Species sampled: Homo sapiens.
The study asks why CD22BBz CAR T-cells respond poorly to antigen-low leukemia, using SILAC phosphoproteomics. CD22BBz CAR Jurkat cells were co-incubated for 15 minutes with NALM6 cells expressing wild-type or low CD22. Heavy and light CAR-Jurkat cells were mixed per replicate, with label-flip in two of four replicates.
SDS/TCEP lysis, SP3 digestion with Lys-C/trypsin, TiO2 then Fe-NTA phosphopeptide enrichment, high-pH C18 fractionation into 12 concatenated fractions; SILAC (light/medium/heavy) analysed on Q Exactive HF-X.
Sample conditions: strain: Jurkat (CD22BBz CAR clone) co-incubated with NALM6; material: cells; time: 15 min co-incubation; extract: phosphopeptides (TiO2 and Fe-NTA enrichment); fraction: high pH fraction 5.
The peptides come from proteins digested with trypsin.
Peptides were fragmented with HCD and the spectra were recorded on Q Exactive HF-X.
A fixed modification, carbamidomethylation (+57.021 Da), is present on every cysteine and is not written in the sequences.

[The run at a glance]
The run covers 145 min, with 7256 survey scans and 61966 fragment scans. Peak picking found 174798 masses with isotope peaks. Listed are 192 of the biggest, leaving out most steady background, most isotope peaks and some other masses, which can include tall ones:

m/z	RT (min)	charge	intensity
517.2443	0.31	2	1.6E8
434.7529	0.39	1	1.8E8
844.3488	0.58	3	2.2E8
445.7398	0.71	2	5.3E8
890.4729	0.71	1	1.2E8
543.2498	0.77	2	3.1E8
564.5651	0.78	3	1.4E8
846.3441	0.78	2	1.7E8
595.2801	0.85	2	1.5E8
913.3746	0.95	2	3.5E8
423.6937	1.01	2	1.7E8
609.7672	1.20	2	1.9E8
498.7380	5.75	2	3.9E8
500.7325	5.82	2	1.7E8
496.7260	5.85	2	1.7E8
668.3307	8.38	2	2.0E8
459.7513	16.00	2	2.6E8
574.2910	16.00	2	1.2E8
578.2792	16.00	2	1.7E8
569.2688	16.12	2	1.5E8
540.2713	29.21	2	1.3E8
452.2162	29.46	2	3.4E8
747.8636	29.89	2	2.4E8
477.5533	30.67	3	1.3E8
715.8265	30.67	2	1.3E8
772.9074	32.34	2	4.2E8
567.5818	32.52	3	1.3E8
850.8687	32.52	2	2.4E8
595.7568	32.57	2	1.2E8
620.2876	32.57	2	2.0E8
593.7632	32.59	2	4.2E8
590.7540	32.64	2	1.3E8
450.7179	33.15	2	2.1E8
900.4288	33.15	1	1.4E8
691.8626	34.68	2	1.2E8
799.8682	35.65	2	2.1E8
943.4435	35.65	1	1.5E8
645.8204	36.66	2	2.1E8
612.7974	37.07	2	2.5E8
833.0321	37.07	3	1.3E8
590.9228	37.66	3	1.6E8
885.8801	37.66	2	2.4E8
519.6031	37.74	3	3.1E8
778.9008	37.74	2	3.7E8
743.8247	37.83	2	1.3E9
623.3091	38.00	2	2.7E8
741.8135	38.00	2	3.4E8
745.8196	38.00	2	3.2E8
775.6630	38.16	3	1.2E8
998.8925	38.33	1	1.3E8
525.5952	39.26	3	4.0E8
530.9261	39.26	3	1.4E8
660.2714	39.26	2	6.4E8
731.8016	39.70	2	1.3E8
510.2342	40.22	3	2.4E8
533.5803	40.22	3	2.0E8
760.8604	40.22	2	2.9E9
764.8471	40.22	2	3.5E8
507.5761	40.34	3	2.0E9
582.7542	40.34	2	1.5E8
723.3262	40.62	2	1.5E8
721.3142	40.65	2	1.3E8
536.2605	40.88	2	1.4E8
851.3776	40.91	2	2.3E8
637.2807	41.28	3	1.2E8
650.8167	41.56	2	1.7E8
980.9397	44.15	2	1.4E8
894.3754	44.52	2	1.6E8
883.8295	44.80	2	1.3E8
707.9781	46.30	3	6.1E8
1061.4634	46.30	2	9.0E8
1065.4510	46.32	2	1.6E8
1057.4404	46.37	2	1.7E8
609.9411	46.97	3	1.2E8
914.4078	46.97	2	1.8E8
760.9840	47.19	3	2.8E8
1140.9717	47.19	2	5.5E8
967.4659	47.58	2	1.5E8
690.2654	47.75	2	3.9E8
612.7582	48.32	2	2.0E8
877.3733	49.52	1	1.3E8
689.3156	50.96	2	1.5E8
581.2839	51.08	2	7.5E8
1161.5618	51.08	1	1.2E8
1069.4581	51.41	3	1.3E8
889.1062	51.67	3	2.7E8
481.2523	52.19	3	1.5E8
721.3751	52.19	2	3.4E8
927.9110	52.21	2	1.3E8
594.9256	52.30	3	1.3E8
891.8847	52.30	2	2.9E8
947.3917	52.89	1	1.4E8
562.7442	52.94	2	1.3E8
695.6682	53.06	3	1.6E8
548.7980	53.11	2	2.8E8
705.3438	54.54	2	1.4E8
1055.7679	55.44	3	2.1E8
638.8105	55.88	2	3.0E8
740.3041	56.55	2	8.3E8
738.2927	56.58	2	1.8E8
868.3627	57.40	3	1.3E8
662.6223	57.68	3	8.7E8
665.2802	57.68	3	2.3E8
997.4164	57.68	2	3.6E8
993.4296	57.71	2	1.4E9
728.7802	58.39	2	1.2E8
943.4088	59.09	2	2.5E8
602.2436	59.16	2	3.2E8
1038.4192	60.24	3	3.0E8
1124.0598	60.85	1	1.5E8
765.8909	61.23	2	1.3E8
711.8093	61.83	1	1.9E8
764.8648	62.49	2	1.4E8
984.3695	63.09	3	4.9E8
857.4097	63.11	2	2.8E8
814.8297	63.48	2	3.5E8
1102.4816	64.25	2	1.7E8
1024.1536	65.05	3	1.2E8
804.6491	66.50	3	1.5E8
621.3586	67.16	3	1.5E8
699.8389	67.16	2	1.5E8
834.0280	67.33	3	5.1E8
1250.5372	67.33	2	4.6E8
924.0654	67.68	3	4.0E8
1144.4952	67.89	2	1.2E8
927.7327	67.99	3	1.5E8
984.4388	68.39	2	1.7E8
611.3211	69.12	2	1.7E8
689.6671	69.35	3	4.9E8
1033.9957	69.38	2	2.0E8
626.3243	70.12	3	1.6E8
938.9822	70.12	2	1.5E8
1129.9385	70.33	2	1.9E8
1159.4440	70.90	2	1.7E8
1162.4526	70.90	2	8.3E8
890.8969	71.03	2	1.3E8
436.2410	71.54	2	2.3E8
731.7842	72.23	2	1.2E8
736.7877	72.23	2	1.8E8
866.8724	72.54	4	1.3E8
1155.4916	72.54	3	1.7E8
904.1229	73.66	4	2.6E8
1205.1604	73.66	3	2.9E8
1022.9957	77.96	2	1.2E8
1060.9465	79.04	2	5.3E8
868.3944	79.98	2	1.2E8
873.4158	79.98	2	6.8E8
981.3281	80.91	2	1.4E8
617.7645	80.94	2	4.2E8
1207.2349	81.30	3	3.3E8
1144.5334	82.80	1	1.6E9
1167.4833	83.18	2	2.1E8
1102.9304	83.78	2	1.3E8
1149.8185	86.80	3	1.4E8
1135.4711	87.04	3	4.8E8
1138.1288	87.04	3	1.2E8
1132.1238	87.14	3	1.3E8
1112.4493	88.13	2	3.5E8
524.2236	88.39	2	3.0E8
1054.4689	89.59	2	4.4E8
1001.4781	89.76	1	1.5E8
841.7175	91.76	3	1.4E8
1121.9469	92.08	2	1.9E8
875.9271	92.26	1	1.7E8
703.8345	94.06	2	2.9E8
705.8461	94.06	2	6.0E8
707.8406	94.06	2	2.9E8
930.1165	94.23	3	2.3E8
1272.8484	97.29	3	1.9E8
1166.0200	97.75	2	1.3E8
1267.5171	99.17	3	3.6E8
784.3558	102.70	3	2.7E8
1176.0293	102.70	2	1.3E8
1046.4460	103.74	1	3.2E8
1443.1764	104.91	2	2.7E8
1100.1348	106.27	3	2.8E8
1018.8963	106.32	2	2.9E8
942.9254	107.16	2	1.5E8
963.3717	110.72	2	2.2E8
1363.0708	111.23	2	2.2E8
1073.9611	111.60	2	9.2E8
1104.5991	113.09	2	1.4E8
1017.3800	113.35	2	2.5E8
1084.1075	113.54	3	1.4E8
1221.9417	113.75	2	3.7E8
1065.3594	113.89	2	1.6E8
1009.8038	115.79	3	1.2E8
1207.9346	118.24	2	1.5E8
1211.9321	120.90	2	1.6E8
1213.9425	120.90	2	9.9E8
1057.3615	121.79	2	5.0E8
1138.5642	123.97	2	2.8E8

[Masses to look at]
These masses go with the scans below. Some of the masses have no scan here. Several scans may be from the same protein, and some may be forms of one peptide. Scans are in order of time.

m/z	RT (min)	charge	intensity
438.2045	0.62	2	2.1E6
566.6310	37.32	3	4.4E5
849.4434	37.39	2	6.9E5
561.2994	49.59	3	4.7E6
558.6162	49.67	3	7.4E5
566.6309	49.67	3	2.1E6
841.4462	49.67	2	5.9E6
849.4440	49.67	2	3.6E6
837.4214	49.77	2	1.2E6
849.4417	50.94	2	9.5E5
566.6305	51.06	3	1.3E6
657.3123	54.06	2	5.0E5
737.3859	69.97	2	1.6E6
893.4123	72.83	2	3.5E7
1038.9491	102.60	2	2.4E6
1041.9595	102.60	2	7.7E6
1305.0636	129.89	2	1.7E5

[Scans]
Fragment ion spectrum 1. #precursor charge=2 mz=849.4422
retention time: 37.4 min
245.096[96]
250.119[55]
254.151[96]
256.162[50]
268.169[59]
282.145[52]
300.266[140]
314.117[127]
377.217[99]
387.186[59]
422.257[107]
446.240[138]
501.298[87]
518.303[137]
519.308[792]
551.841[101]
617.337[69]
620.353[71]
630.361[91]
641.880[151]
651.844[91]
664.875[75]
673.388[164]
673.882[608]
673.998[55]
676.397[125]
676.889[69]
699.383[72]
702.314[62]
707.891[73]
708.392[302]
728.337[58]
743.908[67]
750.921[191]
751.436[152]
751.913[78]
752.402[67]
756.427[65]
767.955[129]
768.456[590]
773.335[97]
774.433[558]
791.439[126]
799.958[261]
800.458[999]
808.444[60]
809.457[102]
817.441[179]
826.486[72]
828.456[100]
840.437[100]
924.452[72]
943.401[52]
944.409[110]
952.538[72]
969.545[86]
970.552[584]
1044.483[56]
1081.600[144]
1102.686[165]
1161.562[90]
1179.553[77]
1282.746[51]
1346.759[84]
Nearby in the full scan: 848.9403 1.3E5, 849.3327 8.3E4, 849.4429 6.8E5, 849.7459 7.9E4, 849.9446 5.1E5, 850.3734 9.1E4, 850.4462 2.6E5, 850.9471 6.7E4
Best match: LAS[Phospho]PM[Oxidation]K[Label:2H(4)]PVPGTPPSSK[Label:2H(4)] (0.99)
Protein: Mediator of RNA polymerase II transcription subunit 1 (MED1, Q15648)
Ions assigned:
  422.257 y4
  519.308 y5
  620.353 y6
  774.433 y8
  970.552 y10
  1102.686 y11
  551.841 y11^2+
  1346.759 y13
  673.882 y13^2+
  728.337 b6
  924.452 b8
  501.298 y5-18
  756.427 y8-18
  952.538 y10-18
  641.880 y13-64^2+
  664.875 y13-18^2+
  708.392 y14-98^2+
  743.908 y15-98^2+
  254.151 b3-98
  630.361 b6-98
  826.486 b8-98
  1081.600 b11-98
  1161.562 b11-18
  800.458 precursor-98^2+
  817.441 precursor-64^2+
  840.437 precursor-18^2+
  245.096 int PM[Oxidation]
  282.145 int PPS
  377.217 int PM[Oxidation]K[Label:2H(4)]

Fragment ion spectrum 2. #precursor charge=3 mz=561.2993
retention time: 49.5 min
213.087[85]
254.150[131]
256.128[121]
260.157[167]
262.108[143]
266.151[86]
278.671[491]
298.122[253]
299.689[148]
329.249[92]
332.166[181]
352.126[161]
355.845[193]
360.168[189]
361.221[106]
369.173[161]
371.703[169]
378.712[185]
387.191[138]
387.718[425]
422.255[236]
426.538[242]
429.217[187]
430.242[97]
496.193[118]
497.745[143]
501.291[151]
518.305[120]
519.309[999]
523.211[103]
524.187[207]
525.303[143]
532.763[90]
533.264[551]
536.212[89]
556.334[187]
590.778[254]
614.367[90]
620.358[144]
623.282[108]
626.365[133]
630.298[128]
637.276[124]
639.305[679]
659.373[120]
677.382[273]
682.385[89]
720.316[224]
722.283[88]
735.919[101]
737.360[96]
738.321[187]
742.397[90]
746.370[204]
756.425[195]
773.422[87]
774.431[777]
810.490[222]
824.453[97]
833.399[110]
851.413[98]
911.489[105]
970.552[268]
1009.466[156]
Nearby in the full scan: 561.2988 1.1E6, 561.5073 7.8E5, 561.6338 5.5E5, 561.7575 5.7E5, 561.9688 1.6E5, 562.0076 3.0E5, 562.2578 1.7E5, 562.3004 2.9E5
Against scan 1, the neutral mass is about 15.99 Da lighter. The peaks in common include that scan's y4, y5, y6, y8 and y10.
Best match: LAS[Phospho]PMK[Label:2H(4)]PVPGTPPSSK[Label:2H(4)] (0.99)
Protein: Mediator of RNA polymerase II transcription subunit 1 (MED1, Q15648)
Ions assigned:
  422.255 y4
  519.309 y5
  260.157 y5^2+
  620.358 y6
  677.382 y7
  774.431 y8
  387.718 y8^2+
  970.552 y10
  352.126 b3
  501.291 y5-18
  659.373 y7-18
  756.425 y8-18
  378.712 y8-18^2+
  735.919 y15-98^2+
  254.150 b3-98
  614.367 b6-98
  810.490 b8-98
  256.128 int PGT
  329.249 int K[Label:2H(4)]PV
  361.221 int PMK[Label:2H(4)]

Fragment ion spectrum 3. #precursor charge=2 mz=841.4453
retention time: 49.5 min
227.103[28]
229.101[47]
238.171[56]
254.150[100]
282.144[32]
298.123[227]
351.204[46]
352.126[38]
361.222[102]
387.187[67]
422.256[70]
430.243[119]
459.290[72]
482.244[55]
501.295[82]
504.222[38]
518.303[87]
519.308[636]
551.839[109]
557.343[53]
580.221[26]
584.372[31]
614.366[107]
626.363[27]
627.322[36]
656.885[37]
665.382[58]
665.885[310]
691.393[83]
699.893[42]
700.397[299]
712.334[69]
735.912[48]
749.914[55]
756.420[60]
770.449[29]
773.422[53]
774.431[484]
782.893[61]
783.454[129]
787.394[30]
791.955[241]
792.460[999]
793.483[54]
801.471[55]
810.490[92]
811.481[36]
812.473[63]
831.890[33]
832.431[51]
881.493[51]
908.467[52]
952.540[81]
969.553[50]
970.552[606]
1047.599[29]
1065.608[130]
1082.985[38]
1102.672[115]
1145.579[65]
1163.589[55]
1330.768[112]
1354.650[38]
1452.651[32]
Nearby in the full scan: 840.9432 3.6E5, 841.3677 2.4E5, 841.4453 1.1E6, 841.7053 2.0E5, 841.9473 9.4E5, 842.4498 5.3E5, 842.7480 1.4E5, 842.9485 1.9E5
The same neutral mass as scan 2, in a different charge state and at about the same time. Recurring here: scan 2's b3, y4, y5, y8 and y10.
Best match: LAS[Phospho]PMK[Label:2H(4)]PVPGTPPSSK[Label:2H(4)] (0.99)
Protein: Mediator of RNA polymerase II transcription subunit 1 (MED1, Q15648)
Ions assigned:
  238.171 y2
  422.256 y4
  519.308 y5
  774.431 y8
  970.552 y10
  1102.672 y11
  551.839 y11^2+
  1330.768 y13
  665.885 y13^2+
  352.126 b3
  580.221 b5
  712.334 b6
  908.467 b8
  1163.589 b11
  501.295 y5-18
  756.420 y8-18
  952.540 y10-18
  656.885 y13-18^2+
  700.397 y14-98^2+
  735.912 y15-98^2+
  254.150 b3-98
  351.204 b4-98
  482.244 b5-98
  614.366 b6-98
  810.490 b8-98
  1065.608 b11-98
  1145.579 b11-18
  792.460 precursor-98^2+
  832.431 precursor-18^2+
  229.101 int PM
  282.144 int PPS
  361.222 int PMK[Label:2H(4)]
  557.343 int PMK[Label:2H(4)]PV

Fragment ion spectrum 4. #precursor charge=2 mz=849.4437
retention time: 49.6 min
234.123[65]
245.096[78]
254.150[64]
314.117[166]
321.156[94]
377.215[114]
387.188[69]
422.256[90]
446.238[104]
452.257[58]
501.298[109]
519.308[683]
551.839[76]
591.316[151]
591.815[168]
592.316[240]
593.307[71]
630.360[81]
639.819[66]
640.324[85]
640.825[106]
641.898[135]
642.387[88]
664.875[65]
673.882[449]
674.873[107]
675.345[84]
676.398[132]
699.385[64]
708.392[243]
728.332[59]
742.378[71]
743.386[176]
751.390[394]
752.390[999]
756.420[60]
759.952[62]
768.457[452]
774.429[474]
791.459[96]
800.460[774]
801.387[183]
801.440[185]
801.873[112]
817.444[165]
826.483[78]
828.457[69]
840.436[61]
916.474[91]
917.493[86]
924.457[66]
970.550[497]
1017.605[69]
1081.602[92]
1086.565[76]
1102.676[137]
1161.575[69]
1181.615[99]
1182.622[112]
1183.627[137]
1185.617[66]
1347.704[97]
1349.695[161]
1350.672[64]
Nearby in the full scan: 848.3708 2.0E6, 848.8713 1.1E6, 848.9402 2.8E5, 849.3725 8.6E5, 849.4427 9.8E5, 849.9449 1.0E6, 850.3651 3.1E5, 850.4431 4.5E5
Same precursor as scan 1, but 12 min later. Recurring here: scan 1's b8, y4, y5, y8, y10, y11, y11^2+ and y13^2+.
Best match: LAS[Phospho]PM[Oxidation]K[Label:2H(4)]PVPGTPPSSK[Label:2H(4)] (0.90)
Protein: Mediator of RNA polymerase II transcription subunit 1 (MED1, Q15648)
Ions assigned:
  422.256 y4
  519.308 y5
  774.429 y8
  970.550 y10
  1102.676 y11
  551.839 y11^2+
  673.882 y13^2+
  728.332 b6
  924.457 b8
  501.298 y5-18
  756.420 y8-18
  664.875 y13-18^2+
  708.392 y14-98^2+
  254.150 b3-98
  630.360 b6-98
  826.483 b8-98
  1081.602 b11-98
  1161.575 b11-18
  800.460 precursor-98^2+
  817.444 precursor-64^2+
  840.436 precursor-18^2+
  245.096 int PM[Oxidation]
  377.215 int PM[Oxidation]K[Label:2H(4)]

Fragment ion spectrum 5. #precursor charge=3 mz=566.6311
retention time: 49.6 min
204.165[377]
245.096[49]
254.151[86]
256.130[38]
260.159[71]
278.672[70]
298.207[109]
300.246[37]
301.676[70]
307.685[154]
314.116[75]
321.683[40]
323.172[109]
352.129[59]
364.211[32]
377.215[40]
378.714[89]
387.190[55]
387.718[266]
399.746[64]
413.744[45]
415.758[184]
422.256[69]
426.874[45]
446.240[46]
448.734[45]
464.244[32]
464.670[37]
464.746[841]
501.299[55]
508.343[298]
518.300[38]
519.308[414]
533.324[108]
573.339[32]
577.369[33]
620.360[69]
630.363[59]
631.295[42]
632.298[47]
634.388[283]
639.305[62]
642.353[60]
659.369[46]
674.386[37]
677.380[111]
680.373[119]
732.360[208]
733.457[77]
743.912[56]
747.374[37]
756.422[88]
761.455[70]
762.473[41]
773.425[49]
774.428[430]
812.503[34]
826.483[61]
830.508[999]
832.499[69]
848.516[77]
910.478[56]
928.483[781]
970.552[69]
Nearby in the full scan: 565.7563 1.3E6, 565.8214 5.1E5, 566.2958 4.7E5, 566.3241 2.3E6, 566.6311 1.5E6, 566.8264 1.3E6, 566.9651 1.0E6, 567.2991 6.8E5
Same neutral mass as scan 4, at another charge and at about the same time. The peaks in common include scan 4's y4, y5, y8 and y10.
Best match: LAS[Phospho]PM[Oxidation]K[Label:2H(4)]PVPGTPPSSK[Label:2H(4)] (0.99)
Protein: Mediator of RNA polymerase II transcription subunit 1 (MED1, Q15648)
Ions assigned:
  422.256 y4
  519.308 y5
  260.159 y5^2+
  620.360 y6
  677.380 y7
  774.428 y8
  387.718 y8^2+
  970.552 y10
  352.129 b3
  501.299 y5-18
  301.676 y6-18^2+
  659.369 y7-18
  756.422 y8-18
  378.714 y8-18^2+
  743.912 y15-98^2+
  254.151 b3-98
  630.363 b6-98
  364.211 b7-98^2+
  826.483 b8-98
  413.744 b8-98^2+
  256.130 int PGT
  377.215 int PM[Oxidation]K[Label:2H(4)]
  573.339 int PM[Oxidation]K[Label:2H(4)]PV

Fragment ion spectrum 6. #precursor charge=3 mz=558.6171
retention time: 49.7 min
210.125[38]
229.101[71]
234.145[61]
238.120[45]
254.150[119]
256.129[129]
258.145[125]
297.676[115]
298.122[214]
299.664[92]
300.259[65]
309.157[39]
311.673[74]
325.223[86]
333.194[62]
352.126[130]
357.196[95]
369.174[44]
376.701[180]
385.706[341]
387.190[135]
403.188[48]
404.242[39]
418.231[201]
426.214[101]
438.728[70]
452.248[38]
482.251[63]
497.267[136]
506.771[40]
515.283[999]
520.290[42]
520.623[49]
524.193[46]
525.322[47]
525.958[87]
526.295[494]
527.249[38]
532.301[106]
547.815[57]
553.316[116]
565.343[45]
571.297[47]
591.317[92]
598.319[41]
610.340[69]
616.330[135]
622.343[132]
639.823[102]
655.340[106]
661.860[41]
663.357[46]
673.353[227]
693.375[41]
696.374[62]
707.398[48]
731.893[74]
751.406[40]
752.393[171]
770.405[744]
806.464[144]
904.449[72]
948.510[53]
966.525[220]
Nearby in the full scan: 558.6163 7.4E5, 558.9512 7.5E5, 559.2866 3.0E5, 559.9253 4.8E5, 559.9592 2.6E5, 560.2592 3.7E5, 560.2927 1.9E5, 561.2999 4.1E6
Compared with scan 3, the neutral mass is about 8.05 Da lighter. The peaks in common include that scan's b3. Shifted by that mass, divided by the ion's charge: scan 3's y11^2+ to 547.815, y13^2+ to 661.860.
Best match: LAS[Phospho]PMKPVPGTPPSSK (0.99)
Protein: Mediator of RNA polymerase II transcription subunit 1 (MED1, Q15648)
Ions assigned:
  234.145 y2
  418.231 y4
  515.283 y5
  258.145 y5^2+
  616.330 y6
  673.353 y7
  770.405 y8
  385.706 y8^2+
  966.525 y10
  547.815 y11^2+
  661.860 y13^2+
  352.126 b3
  403.188 b7^2+
  497.267 y5-18
  598.319 y6-18
  299.664 y6-18^2+
  655.340 y7-18
  752.393 y8-18
  376.701 y8-18^2+
  948.510 y10-18
  696.374 y14-98^2+
  731.893 y15-98^2+
  254.150 b3-98
  610.340 b6-98
  707.398 b7-98
  806.464 b8-98
  525.958 precursor-98^3+
  229.101 int PM
  238.120 int PGT-18
  256.129 int PGT
  325.223 int KPV
  357.196 int PMK
  369.174 int PPSS
  452.248 int PVPGT
  524.193 int S[Phospho]PMK
  553.316 int PMKPV

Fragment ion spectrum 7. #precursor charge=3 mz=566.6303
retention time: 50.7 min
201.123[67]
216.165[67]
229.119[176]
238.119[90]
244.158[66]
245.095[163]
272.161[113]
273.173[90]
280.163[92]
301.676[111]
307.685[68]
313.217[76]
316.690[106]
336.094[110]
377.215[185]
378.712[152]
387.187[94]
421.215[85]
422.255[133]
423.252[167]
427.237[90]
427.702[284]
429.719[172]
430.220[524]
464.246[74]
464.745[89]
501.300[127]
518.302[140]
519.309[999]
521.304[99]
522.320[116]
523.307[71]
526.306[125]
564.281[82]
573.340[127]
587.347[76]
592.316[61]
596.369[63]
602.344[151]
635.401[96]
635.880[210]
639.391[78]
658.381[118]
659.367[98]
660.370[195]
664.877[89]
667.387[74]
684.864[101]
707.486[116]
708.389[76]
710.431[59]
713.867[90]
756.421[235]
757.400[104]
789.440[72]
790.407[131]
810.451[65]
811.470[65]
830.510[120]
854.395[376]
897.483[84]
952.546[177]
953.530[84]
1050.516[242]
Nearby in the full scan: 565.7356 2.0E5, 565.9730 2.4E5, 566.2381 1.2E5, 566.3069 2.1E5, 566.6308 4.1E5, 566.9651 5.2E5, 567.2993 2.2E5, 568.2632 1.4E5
Best match: LASPM[Oxidation]K[Label:2H(4)]PVPGT[Phospho]PPSSK[Label:2H(4)] (0.99)
Protein: Mediator of RNA polymerase II transcription subunit 1 (MED1, Q15648)
Ions assigned:
  422.255 y4
  519.309 y5
  854.395 y8
  427.702 y8^2+
  1050.516 y10
  713.867 y13^2+
  272.161 b3
  501.300 y5-18
  602.344 y6-98
  301.676 y6-98^2+
  659.367 y7-98
  756.421 y8-98
  378.712 y8-98^2+
  952.546 y10-98
  664.877 y13-98^2+
  708.389 y14-98^2+
  336.094 int PGT[Phospho]
  377.215 int PM[Oxidation]K[Label:2H(4)]
  464.246 int SPM[Oxidation]K[Label:2H(4)]
  573.340 int PM[Oxidation]K[Label:2H(4)]PV

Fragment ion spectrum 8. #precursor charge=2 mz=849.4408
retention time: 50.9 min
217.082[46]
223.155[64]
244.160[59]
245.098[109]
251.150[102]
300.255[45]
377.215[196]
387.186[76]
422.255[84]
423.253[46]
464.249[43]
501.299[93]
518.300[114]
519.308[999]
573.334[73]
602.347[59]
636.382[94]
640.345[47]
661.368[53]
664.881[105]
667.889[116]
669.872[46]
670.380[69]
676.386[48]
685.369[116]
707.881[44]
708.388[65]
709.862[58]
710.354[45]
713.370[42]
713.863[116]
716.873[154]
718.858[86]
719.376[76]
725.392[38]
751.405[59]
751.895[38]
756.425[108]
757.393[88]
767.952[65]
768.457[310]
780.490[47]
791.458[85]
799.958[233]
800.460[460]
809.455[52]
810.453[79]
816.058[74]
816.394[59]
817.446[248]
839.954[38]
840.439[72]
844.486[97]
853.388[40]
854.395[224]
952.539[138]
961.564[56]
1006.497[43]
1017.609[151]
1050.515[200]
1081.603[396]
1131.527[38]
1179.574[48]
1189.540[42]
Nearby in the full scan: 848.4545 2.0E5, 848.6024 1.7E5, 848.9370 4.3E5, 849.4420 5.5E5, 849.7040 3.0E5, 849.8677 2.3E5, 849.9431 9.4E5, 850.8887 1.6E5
The same neutral mass as scan 7, at another charge and at about the same time. Shared peaks include that scan's y4, y5, y8, y10 and y13^2+.
Best match: LASPM[Oxidation]K[Label:2H(4)]PVPGT[Phospho]PPSSK[Label:2H(4)] (0.99)
Protein: Mediator of RNA polymerase II transcription subunit 1 (MED1, Q15648)
Ions assigned:
  422.255 y4
  519.308 y5
  854.395 y8
  1050.515 y10
  713.863 y13^2+
  757.393 y14^2+
  844.486 b8
  1179.574 b11
  501.299 y5-18
  602.347 y6-98
  756.425 y8-98
  952.539 y10-98
  664.881 y13-98^2+
  708.388 y14-98^2+
  780.490 b8-64
  1081.603 b11-98
  725.392 b15-98^2+
  800.460 precursor-98^2+
  817.446 precursor-64^2+
  840.439 precursor-18^2+
  377.215 int PM[Oxidation]K[Label:2H(4)]
  464.249 int SPM[Oxidation]K[Label:2H(4)]
  573.334 int PM[Oxidation]K[Label:2H(4)]PV

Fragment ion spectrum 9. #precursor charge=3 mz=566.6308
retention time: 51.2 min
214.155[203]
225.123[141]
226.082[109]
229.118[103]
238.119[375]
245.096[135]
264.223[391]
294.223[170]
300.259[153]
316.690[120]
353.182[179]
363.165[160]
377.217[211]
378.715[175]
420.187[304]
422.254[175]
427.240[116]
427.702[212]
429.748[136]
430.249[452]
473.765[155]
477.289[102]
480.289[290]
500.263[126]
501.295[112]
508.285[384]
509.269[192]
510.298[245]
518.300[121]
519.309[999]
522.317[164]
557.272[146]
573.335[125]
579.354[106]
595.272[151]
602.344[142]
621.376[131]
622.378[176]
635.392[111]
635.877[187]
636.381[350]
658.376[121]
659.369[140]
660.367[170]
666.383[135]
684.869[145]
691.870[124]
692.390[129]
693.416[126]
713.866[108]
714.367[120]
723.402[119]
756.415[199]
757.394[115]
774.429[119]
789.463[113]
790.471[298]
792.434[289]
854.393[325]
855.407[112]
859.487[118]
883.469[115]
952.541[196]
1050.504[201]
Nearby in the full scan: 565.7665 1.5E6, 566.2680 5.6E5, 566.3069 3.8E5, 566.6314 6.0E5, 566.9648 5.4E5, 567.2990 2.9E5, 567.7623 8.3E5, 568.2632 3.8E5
The same precursor as scan 7 and at about the same time. Recurring here: that scan's y4, y5, y8, y8^2+, y10 and y13^2+.
Best match: LASPM[Oxidation]K[Label:2H(4)]PVPGT[Phospho]PPSSK[Label:2H(4)] (0.99)
Protein: Mediator of RNA polymerase II transcription subunit 1 (MED1, Q15648)
Ions assigned:
  422.254 y4
  519.309 y5
  854.393 y8
  427.702 y8^2+
  1050.504 y10
  713.866 y13^2+
  757.394 y14^2+
  501.295 y5-18
  602.344 y6-98
  659.369 y7-98
  756.415 y8-98
  378.715 y8-98^2+
  952.541 y10-98
  377.217 int PM[Oxidation]K[Label:2H(4)]
  573.335 int PM[Oxidation]K[Label:2H(4)]PV
  714.367 y13^2+ iso1

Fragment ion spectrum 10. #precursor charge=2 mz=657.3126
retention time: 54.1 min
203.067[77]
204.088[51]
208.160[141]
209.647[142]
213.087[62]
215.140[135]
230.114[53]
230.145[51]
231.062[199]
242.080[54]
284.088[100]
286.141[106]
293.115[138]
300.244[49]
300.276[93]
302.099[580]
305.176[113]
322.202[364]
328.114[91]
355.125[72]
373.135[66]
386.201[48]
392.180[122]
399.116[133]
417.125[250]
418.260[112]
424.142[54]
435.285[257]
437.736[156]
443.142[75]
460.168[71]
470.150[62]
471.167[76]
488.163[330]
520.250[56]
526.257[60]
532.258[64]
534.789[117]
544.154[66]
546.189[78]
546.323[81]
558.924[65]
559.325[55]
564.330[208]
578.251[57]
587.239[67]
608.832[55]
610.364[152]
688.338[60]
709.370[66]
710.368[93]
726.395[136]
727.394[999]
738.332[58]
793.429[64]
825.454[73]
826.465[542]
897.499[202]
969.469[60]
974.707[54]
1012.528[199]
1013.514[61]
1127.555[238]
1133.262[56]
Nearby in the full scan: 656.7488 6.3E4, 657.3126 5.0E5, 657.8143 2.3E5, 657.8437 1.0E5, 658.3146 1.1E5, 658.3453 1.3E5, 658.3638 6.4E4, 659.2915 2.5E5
Best match: DADDAVYELNGK[Label:2H(4)] (0.99)
Protein: Serine/arginine-rich splicing factor 6 (SRSF6, Q13247) (or a close relative)
Ions assigned:
  208.160 y2
  322.202 y3
  435.285 y4
  564.330 y5
  727.394 y6
  826.465 y7
  897.499 y8
  1012.528 y9
  1127.555 y10
  302.099 b3
  417.125 b4
  488.163 b5
  305.176 y3-17
  418.260 y4-17
  546.323 y5-18
  710.368 y6-17
  284.088 b3-18
  399.116 b4-18
  470.150 b5-18
  460.168 a5
  203.067 int DD-28
  231.062 int DD
  286.141 int DAV
  293.115 int YE
  373.135 int ADDA
  392.180 int VYE

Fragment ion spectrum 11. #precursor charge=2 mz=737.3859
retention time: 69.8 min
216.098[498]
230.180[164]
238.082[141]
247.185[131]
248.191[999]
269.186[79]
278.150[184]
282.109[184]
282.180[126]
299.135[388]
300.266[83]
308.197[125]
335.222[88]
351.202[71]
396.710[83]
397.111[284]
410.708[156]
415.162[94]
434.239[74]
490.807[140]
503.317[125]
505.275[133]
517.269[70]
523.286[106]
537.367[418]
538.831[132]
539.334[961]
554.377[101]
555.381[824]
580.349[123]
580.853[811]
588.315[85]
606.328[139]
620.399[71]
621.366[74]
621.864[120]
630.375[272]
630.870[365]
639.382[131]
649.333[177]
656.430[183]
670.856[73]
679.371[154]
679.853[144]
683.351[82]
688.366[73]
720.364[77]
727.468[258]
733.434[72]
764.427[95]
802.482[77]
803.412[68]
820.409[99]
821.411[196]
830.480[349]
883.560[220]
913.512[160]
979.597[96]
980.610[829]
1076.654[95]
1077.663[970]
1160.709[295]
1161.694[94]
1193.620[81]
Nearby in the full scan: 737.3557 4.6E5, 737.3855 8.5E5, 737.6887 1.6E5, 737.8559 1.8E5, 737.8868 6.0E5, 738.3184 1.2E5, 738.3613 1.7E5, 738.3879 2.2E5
Best match: SQT[Phospho]PPGVATPPIPK[Label:2H(4)] (0.98)
Protein: Mediator of RNA polymerase II transcription subunit 1 (MED1, Q15648)
Ions assigned:
  248.191 y2
  555.381 y5
  656.430 y6
  727.468 y7
  883.560 y9
  980.610 y10
  490.807 y10^2+
  1077.663 y11
  539.334 y11^2+
  216.098 b2
  397.111 b3
  230.180 y2-18
  1160.709 y12-98
  580.853 y12-98^2+
  299.135 b3-98
  649.333 b7-98
  720.364 b8-98
  821.411 b9-98
  308.197 int PPI
  351.202 int PPGV
  523.286 int PPGVAT

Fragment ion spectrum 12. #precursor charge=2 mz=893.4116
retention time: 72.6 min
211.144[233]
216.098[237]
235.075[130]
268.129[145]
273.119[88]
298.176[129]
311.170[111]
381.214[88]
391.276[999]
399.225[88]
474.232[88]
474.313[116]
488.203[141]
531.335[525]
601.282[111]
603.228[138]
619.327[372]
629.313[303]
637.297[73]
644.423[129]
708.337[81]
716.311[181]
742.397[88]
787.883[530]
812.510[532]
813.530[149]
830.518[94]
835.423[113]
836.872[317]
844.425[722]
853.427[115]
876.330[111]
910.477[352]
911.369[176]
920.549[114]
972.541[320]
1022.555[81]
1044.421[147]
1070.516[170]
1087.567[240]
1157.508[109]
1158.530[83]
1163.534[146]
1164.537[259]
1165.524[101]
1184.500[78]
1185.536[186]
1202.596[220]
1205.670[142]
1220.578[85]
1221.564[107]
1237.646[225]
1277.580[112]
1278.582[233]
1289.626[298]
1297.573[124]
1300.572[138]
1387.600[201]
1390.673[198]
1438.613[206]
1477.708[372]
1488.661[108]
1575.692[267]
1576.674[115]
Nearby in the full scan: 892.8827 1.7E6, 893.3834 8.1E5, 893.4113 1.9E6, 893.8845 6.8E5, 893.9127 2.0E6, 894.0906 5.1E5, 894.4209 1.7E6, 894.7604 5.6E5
Best match: LPSTSDDCPAIGT[Phospho]PLR[Label:13C(6)] (0.99)
Protein: Mediator of RNA polymerase II transcription subunit 1 (MED1, Q15648)
Ions assigned:
  391.276 y3
  629.313 y5
  742.397 y6
  910.477 y8
  1070.516 y9
  1185.536 y10
  1300.572 y11
  1387.600 y12
  1488.661 y13
  1575.692 y14
  836.872 y15^2+
  211.144 b2
  298.176 b3
  399.225 b4
  601.282 b6
  716.311 b7
  876.330 b8
  1044.421 b10
  1157.508 b11
  474.313 y4-98
  531.335 y5-98
  644.423 y6-98
  812.510 y8-98
  972.541 y9-98
  1087.567 y10-98
  1202.596 y11-98
  1289.626 y12-98
  1390.673 y13-98
  1477.708 y14-98
  787.883 y15-98^2+
  381.214 b4-18
  1297.573 b13-98
  844.425 precursor-98^2+
  488.203 int PSTSD
  603.228 int PSTSDD

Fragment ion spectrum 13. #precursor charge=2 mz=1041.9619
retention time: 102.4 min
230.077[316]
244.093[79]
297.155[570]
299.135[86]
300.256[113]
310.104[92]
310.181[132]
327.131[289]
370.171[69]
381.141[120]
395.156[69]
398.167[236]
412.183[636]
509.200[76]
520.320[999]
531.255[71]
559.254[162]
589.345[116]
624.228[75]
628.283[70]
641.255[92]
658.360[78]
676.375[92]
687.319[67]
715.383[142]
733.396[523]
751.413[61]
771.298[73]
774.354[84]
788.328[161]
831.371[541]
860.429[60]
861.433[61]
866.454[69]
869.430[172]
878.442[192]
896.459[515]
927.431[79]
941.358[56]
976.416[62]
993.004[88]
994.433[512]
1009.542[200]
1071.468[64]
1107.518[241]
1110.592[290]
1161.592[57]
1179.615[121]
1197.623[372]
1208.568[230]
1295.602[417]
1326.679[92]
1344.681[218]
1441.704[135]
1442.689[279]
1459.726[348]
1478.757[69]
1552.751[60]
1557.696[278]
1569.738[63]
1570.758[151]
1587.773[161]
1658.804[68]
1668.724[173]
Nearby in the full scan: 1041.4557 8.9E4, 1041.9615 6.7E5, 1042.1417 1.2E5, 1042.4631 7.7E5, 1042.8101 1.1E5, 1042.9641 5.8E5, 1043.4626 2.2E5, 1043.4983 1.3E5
Best match: DNPAQDFSTLYGSS[Phospho]PLER[Label:13C(6)] (0.99)
Protein: Mediator of RNA polymerase II transcription subunit 1 (MED1, Q15648)
Ions assigned:
  310.181 y2
  520.320 y4
  687.319 y5
  774.354 y6
  831.371 y7
  994.433 y8
  1107.518 y9
  1208.568 y10
  1295.602 y11
  1557.696 y13
  927.431 y16^2+
  230.077 b2
  327.131 b3
  398.167 b4
  641.255 b6
  788.328 b7
  589.345 y5-98
  676.375 y6-98
  733.396 y7-98
  896.459 y8-98
  1009.542 y9-98
  1110.592 y10-98
  1197.623 y11-98
  1344.681 y12-98
  1459.726 y13-98
  1587.773 y14-98
  1668.724 y14-17
  1658.804 y15-98
  878.442 y16-98^2+
  310.104 b3-17
  381.141 b4-17
  509.200 b5-17
  624.228 b6-17
  771.298 b7-17
  1071.468 b10-18
  299.135 a3
  370.171 a4
  244.093 int QD
  297.155 int PAQ
  412.183 int PAQD
  559.254 int PAQDF

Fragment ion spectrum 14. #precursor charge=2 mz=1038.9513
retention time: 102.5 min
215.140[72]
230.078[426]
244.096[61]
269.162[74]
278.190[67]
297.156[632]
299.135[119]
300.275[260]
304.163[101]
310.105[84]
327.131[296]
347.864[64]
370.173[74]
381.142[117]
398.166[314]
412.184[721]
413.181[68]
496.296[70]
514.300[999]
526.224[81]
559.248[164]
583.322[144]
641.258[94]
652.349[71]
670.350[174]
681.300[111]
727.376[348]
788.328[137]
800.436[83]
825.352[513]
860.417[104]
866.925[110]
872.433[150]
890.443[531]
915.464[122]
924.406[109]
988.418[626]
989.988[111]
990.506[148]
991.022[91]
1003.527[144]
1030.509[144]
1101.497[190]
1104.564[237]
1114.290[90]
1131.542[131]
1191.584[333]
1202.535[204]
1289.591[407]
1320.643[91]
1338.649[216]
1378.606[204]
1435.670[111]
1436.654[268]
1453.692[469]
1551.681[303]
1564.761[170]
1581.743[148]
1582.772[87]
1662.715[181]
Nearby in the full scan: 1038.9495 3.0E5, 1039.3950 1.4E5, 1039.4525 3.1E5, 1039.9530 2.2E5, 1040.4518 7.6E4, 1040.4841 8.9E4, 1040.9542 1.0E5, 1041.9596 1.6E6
Compared with scan 13, this peptide measures about 6.02 Da lighter. The peaks in common include that scan's b2, b3, b4, b6 and b7. Moved by the same mass: scan 13's y2 to 304.163, y4 to 514.300, y5 to 681.300, y7 to 825.352, y8 to 988.418.
Best match: DNPAQDFSTLYGSS[Phospho]PLER (0.99)
Protein: Mediator of RNA polymerase II transcription subunit 1 (MED1, Q15648)
Ions assigned:
  304.163 y2
  514.300 y4
  681.300 y5
  825.352 y7
  988.418 y8
  1101.497 y9
  1202.535 y10
  1289.591 y11
  1436.654 y12
  1551.681 y13
  924.406 y16^2+
  230.078 b2
  327.131 b3
  398.166 b4
  526.224 b5
  641.258 b6
  788.328 b7
  496.296 y4-18
  583.322 y5-98
  670.350 y6-98
  727.376 y7-98
  890.443 y8-98
  1003.527 y9-98
  1104.564 y10-98
  1453.692 y13-98
  1581.743 y14-98
  1662.715 y14-17
  310.105 b3-17
  381.142 b4-17
  1378.606 b13-18
  299.135 a3
  370.173 a4
  215.140 int TL
  244.096 int QD
  297.156 int PAQ
  412.184 int PAQD

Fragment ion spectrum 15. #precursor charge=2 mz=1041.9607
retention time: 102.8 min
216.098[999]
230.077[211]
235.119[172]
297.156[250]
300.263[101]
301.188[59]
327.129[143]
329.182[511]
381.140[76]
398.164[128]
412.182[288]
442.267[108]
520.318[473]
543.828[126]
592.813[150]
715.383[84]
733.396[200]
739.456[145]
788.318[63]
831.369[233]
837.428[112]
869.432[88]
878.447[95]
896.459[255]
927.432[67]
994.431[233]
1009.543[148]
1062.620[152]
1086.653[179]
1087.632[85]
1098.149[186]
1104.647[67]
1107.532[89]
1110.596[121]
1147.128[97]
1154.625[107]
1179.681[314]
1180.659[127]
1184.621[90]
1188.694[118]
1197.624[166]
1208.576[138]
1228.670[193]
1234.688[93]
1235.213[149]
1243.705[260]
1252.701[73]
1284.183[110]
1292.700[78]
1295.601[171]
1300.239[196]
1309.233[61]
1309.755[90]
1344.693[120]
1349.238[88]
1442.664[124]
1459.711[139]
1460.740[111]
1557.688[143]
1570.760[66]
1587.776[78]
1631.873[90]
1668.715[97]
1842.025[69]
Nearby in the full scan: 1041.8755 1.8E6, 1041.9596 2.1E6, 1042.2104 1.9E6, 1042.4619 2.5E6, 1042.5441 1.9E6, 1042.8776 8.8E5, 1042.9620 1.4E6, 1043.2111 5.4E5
The same precursor as scan 13 and at about the same time. Shared peaks include scan 13's y4, y7, y8, y9, y10, y11, y13 and y16^2+.
Best match: DNPAQDFSTLYGSS[Phospho]PLER[Label:13C(6)] (0.90); or DNPAQDFSTLYGS[Phospho]SPLER[Label:13C(6)] (0.05)
Protein: Mediator of RNA polymerase II transcription subunit 1 (MED1, Q15648)
Ions assigned under the best match:
  520.318 y4
  831.369 y7
  994.431 y8
  1107.532 y9
  1208.576 y10
  1295.601 y11
  1442.664 y12
  1557.688 y13
  927.432 y16^2+
  230.077 b2
  327.129 b3
  398.164 b4
  788.318 b7
  733.396 y7-98
  896.459 y8-98
  1009.543 y9-98
  1110.596 y10-98
  1197.624 y11-98
  1344.693 y12-98
  1459.711 y13-98
  1587.776 y14-98
  1668.715 y14-17
  878.447 y16-98^2+
  381.140 b4-17
  297.156 int PAQ
  412.182 int PAQD

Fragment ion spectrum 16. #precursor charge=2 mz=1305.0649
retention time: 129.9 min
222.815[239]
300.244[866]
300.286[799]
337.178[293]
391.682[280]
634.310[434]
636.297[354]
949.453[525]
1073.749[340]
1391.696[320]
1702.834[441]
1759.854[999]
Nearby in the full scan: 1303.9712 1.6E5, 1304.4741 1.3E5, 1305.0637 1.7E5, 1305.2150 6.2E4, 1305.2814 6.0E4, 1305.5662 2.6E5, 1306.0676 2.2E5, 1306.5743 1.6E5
Best match: LS[Phospho]SS[Phospho]DSIGPDVTDILSDIAEEASK (0.15); or LS[Phospho]S[Phospho]SDSIGPDVTDILSDIAEEASK (0.15); or LSS[Phospho]S[Phospho]DSIGPDVTDILSDIAEEASK (0.10); or LS[Phospho]SSDS[Phospho]IGPDVTDILSDIAEEASK (0.05)
Protein: Mediator of RNA polymerase II transcription subunit 1 (MED1, Q15648), if the peptide is right
Ions assigned under the best match:
  634.310 y6
  949.453 y9
  1391.696 y13
  1702.834 y16
  1759.854 y17

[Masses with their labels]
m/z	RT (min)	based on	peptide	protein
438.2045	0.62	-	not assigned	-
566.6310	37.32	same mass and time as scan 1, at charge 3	LAS[Phospho]PM[Oxidation]K[Label:2H(4)]PVPGTPPSSK[Label:2H(4)]	MED1
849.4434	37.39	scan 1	LAS[Phospho]PM[Oxidation]K[Label:2H(4)]PVPGTPPSSK[Label:2H(4)]	MED1
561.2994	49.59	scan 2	LAS[Phospho]PMK[Label:2H(4)]PVPGTPPSSK[Label:2H(4)]	MED1
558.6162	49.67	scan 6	LAS[Phospho]PMKPVPGTPPSSK	MED1
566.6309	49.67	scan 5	LAS[Phospho]PM[Oxidation]K[Label:2H(4)]PVPGTPPSSK[Label:2H(4)]	MED1
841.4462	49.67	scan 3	LAS[Phospho]PMK[Label:2H(4)]PVPGTPPSSK[Label:2H(4)]	MED1
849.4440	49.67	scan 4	LAS[Phospho]PM[Oxidation]K[Label:2H(4)]PVPGTPPSSK[Label:2H(4)]	MED1
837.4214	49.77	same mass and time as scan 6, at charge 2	LAS[Phospho]PMKPVPGTPPSSK	MED1
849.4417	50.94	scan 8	LASPM[Oxidation]K[Label:2H(4)]PVPGT[Phospho]PPSSK[Label:2H(4)]	MED1
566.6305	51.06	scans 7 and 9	LASPM[Oxidation]K[Label:2H(4)]PVPGT[Phospho]PPSSK[Label:2H(4)]	MED1
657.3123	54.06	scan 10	DADDAVYELNGK[Label:2H(4)]	SRSF6 (or a close relative)
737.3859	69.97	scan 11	SQT[Phospho]PPGVATPPIPK[Label:2H(4)]	MED1
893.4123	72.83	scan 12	LPSTSDDCPAIGT[Phospho]PLR[Label:13C(6)]	MED1
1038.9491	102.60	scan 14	DNPAQDFSTLYGSS[Phospho]PLER	MED1
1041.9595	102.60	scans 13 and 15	DNPAQDFSTLYGSS[Phospho]PLER[Label:13C(6)]	MED1
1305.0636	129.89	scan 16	LS[Phospho]SS[Phospho]DSIGPDVTDILSDIAEEASK (only a guess)	MED1, if the peptide is right

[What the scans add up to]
- Scans 1, 2, 3, 4, 5, 6, 7, 8, 9, 11, 12, 13, 14 and 15: 4 peptides of Mediator of RNA polymerase II transcription subunit 1 (MED1, Q15648). These scans cover residues 651-668, 793-808, 1049-1062 and 1205-1220 of its 1581 residues. Scan 16 may belong here too.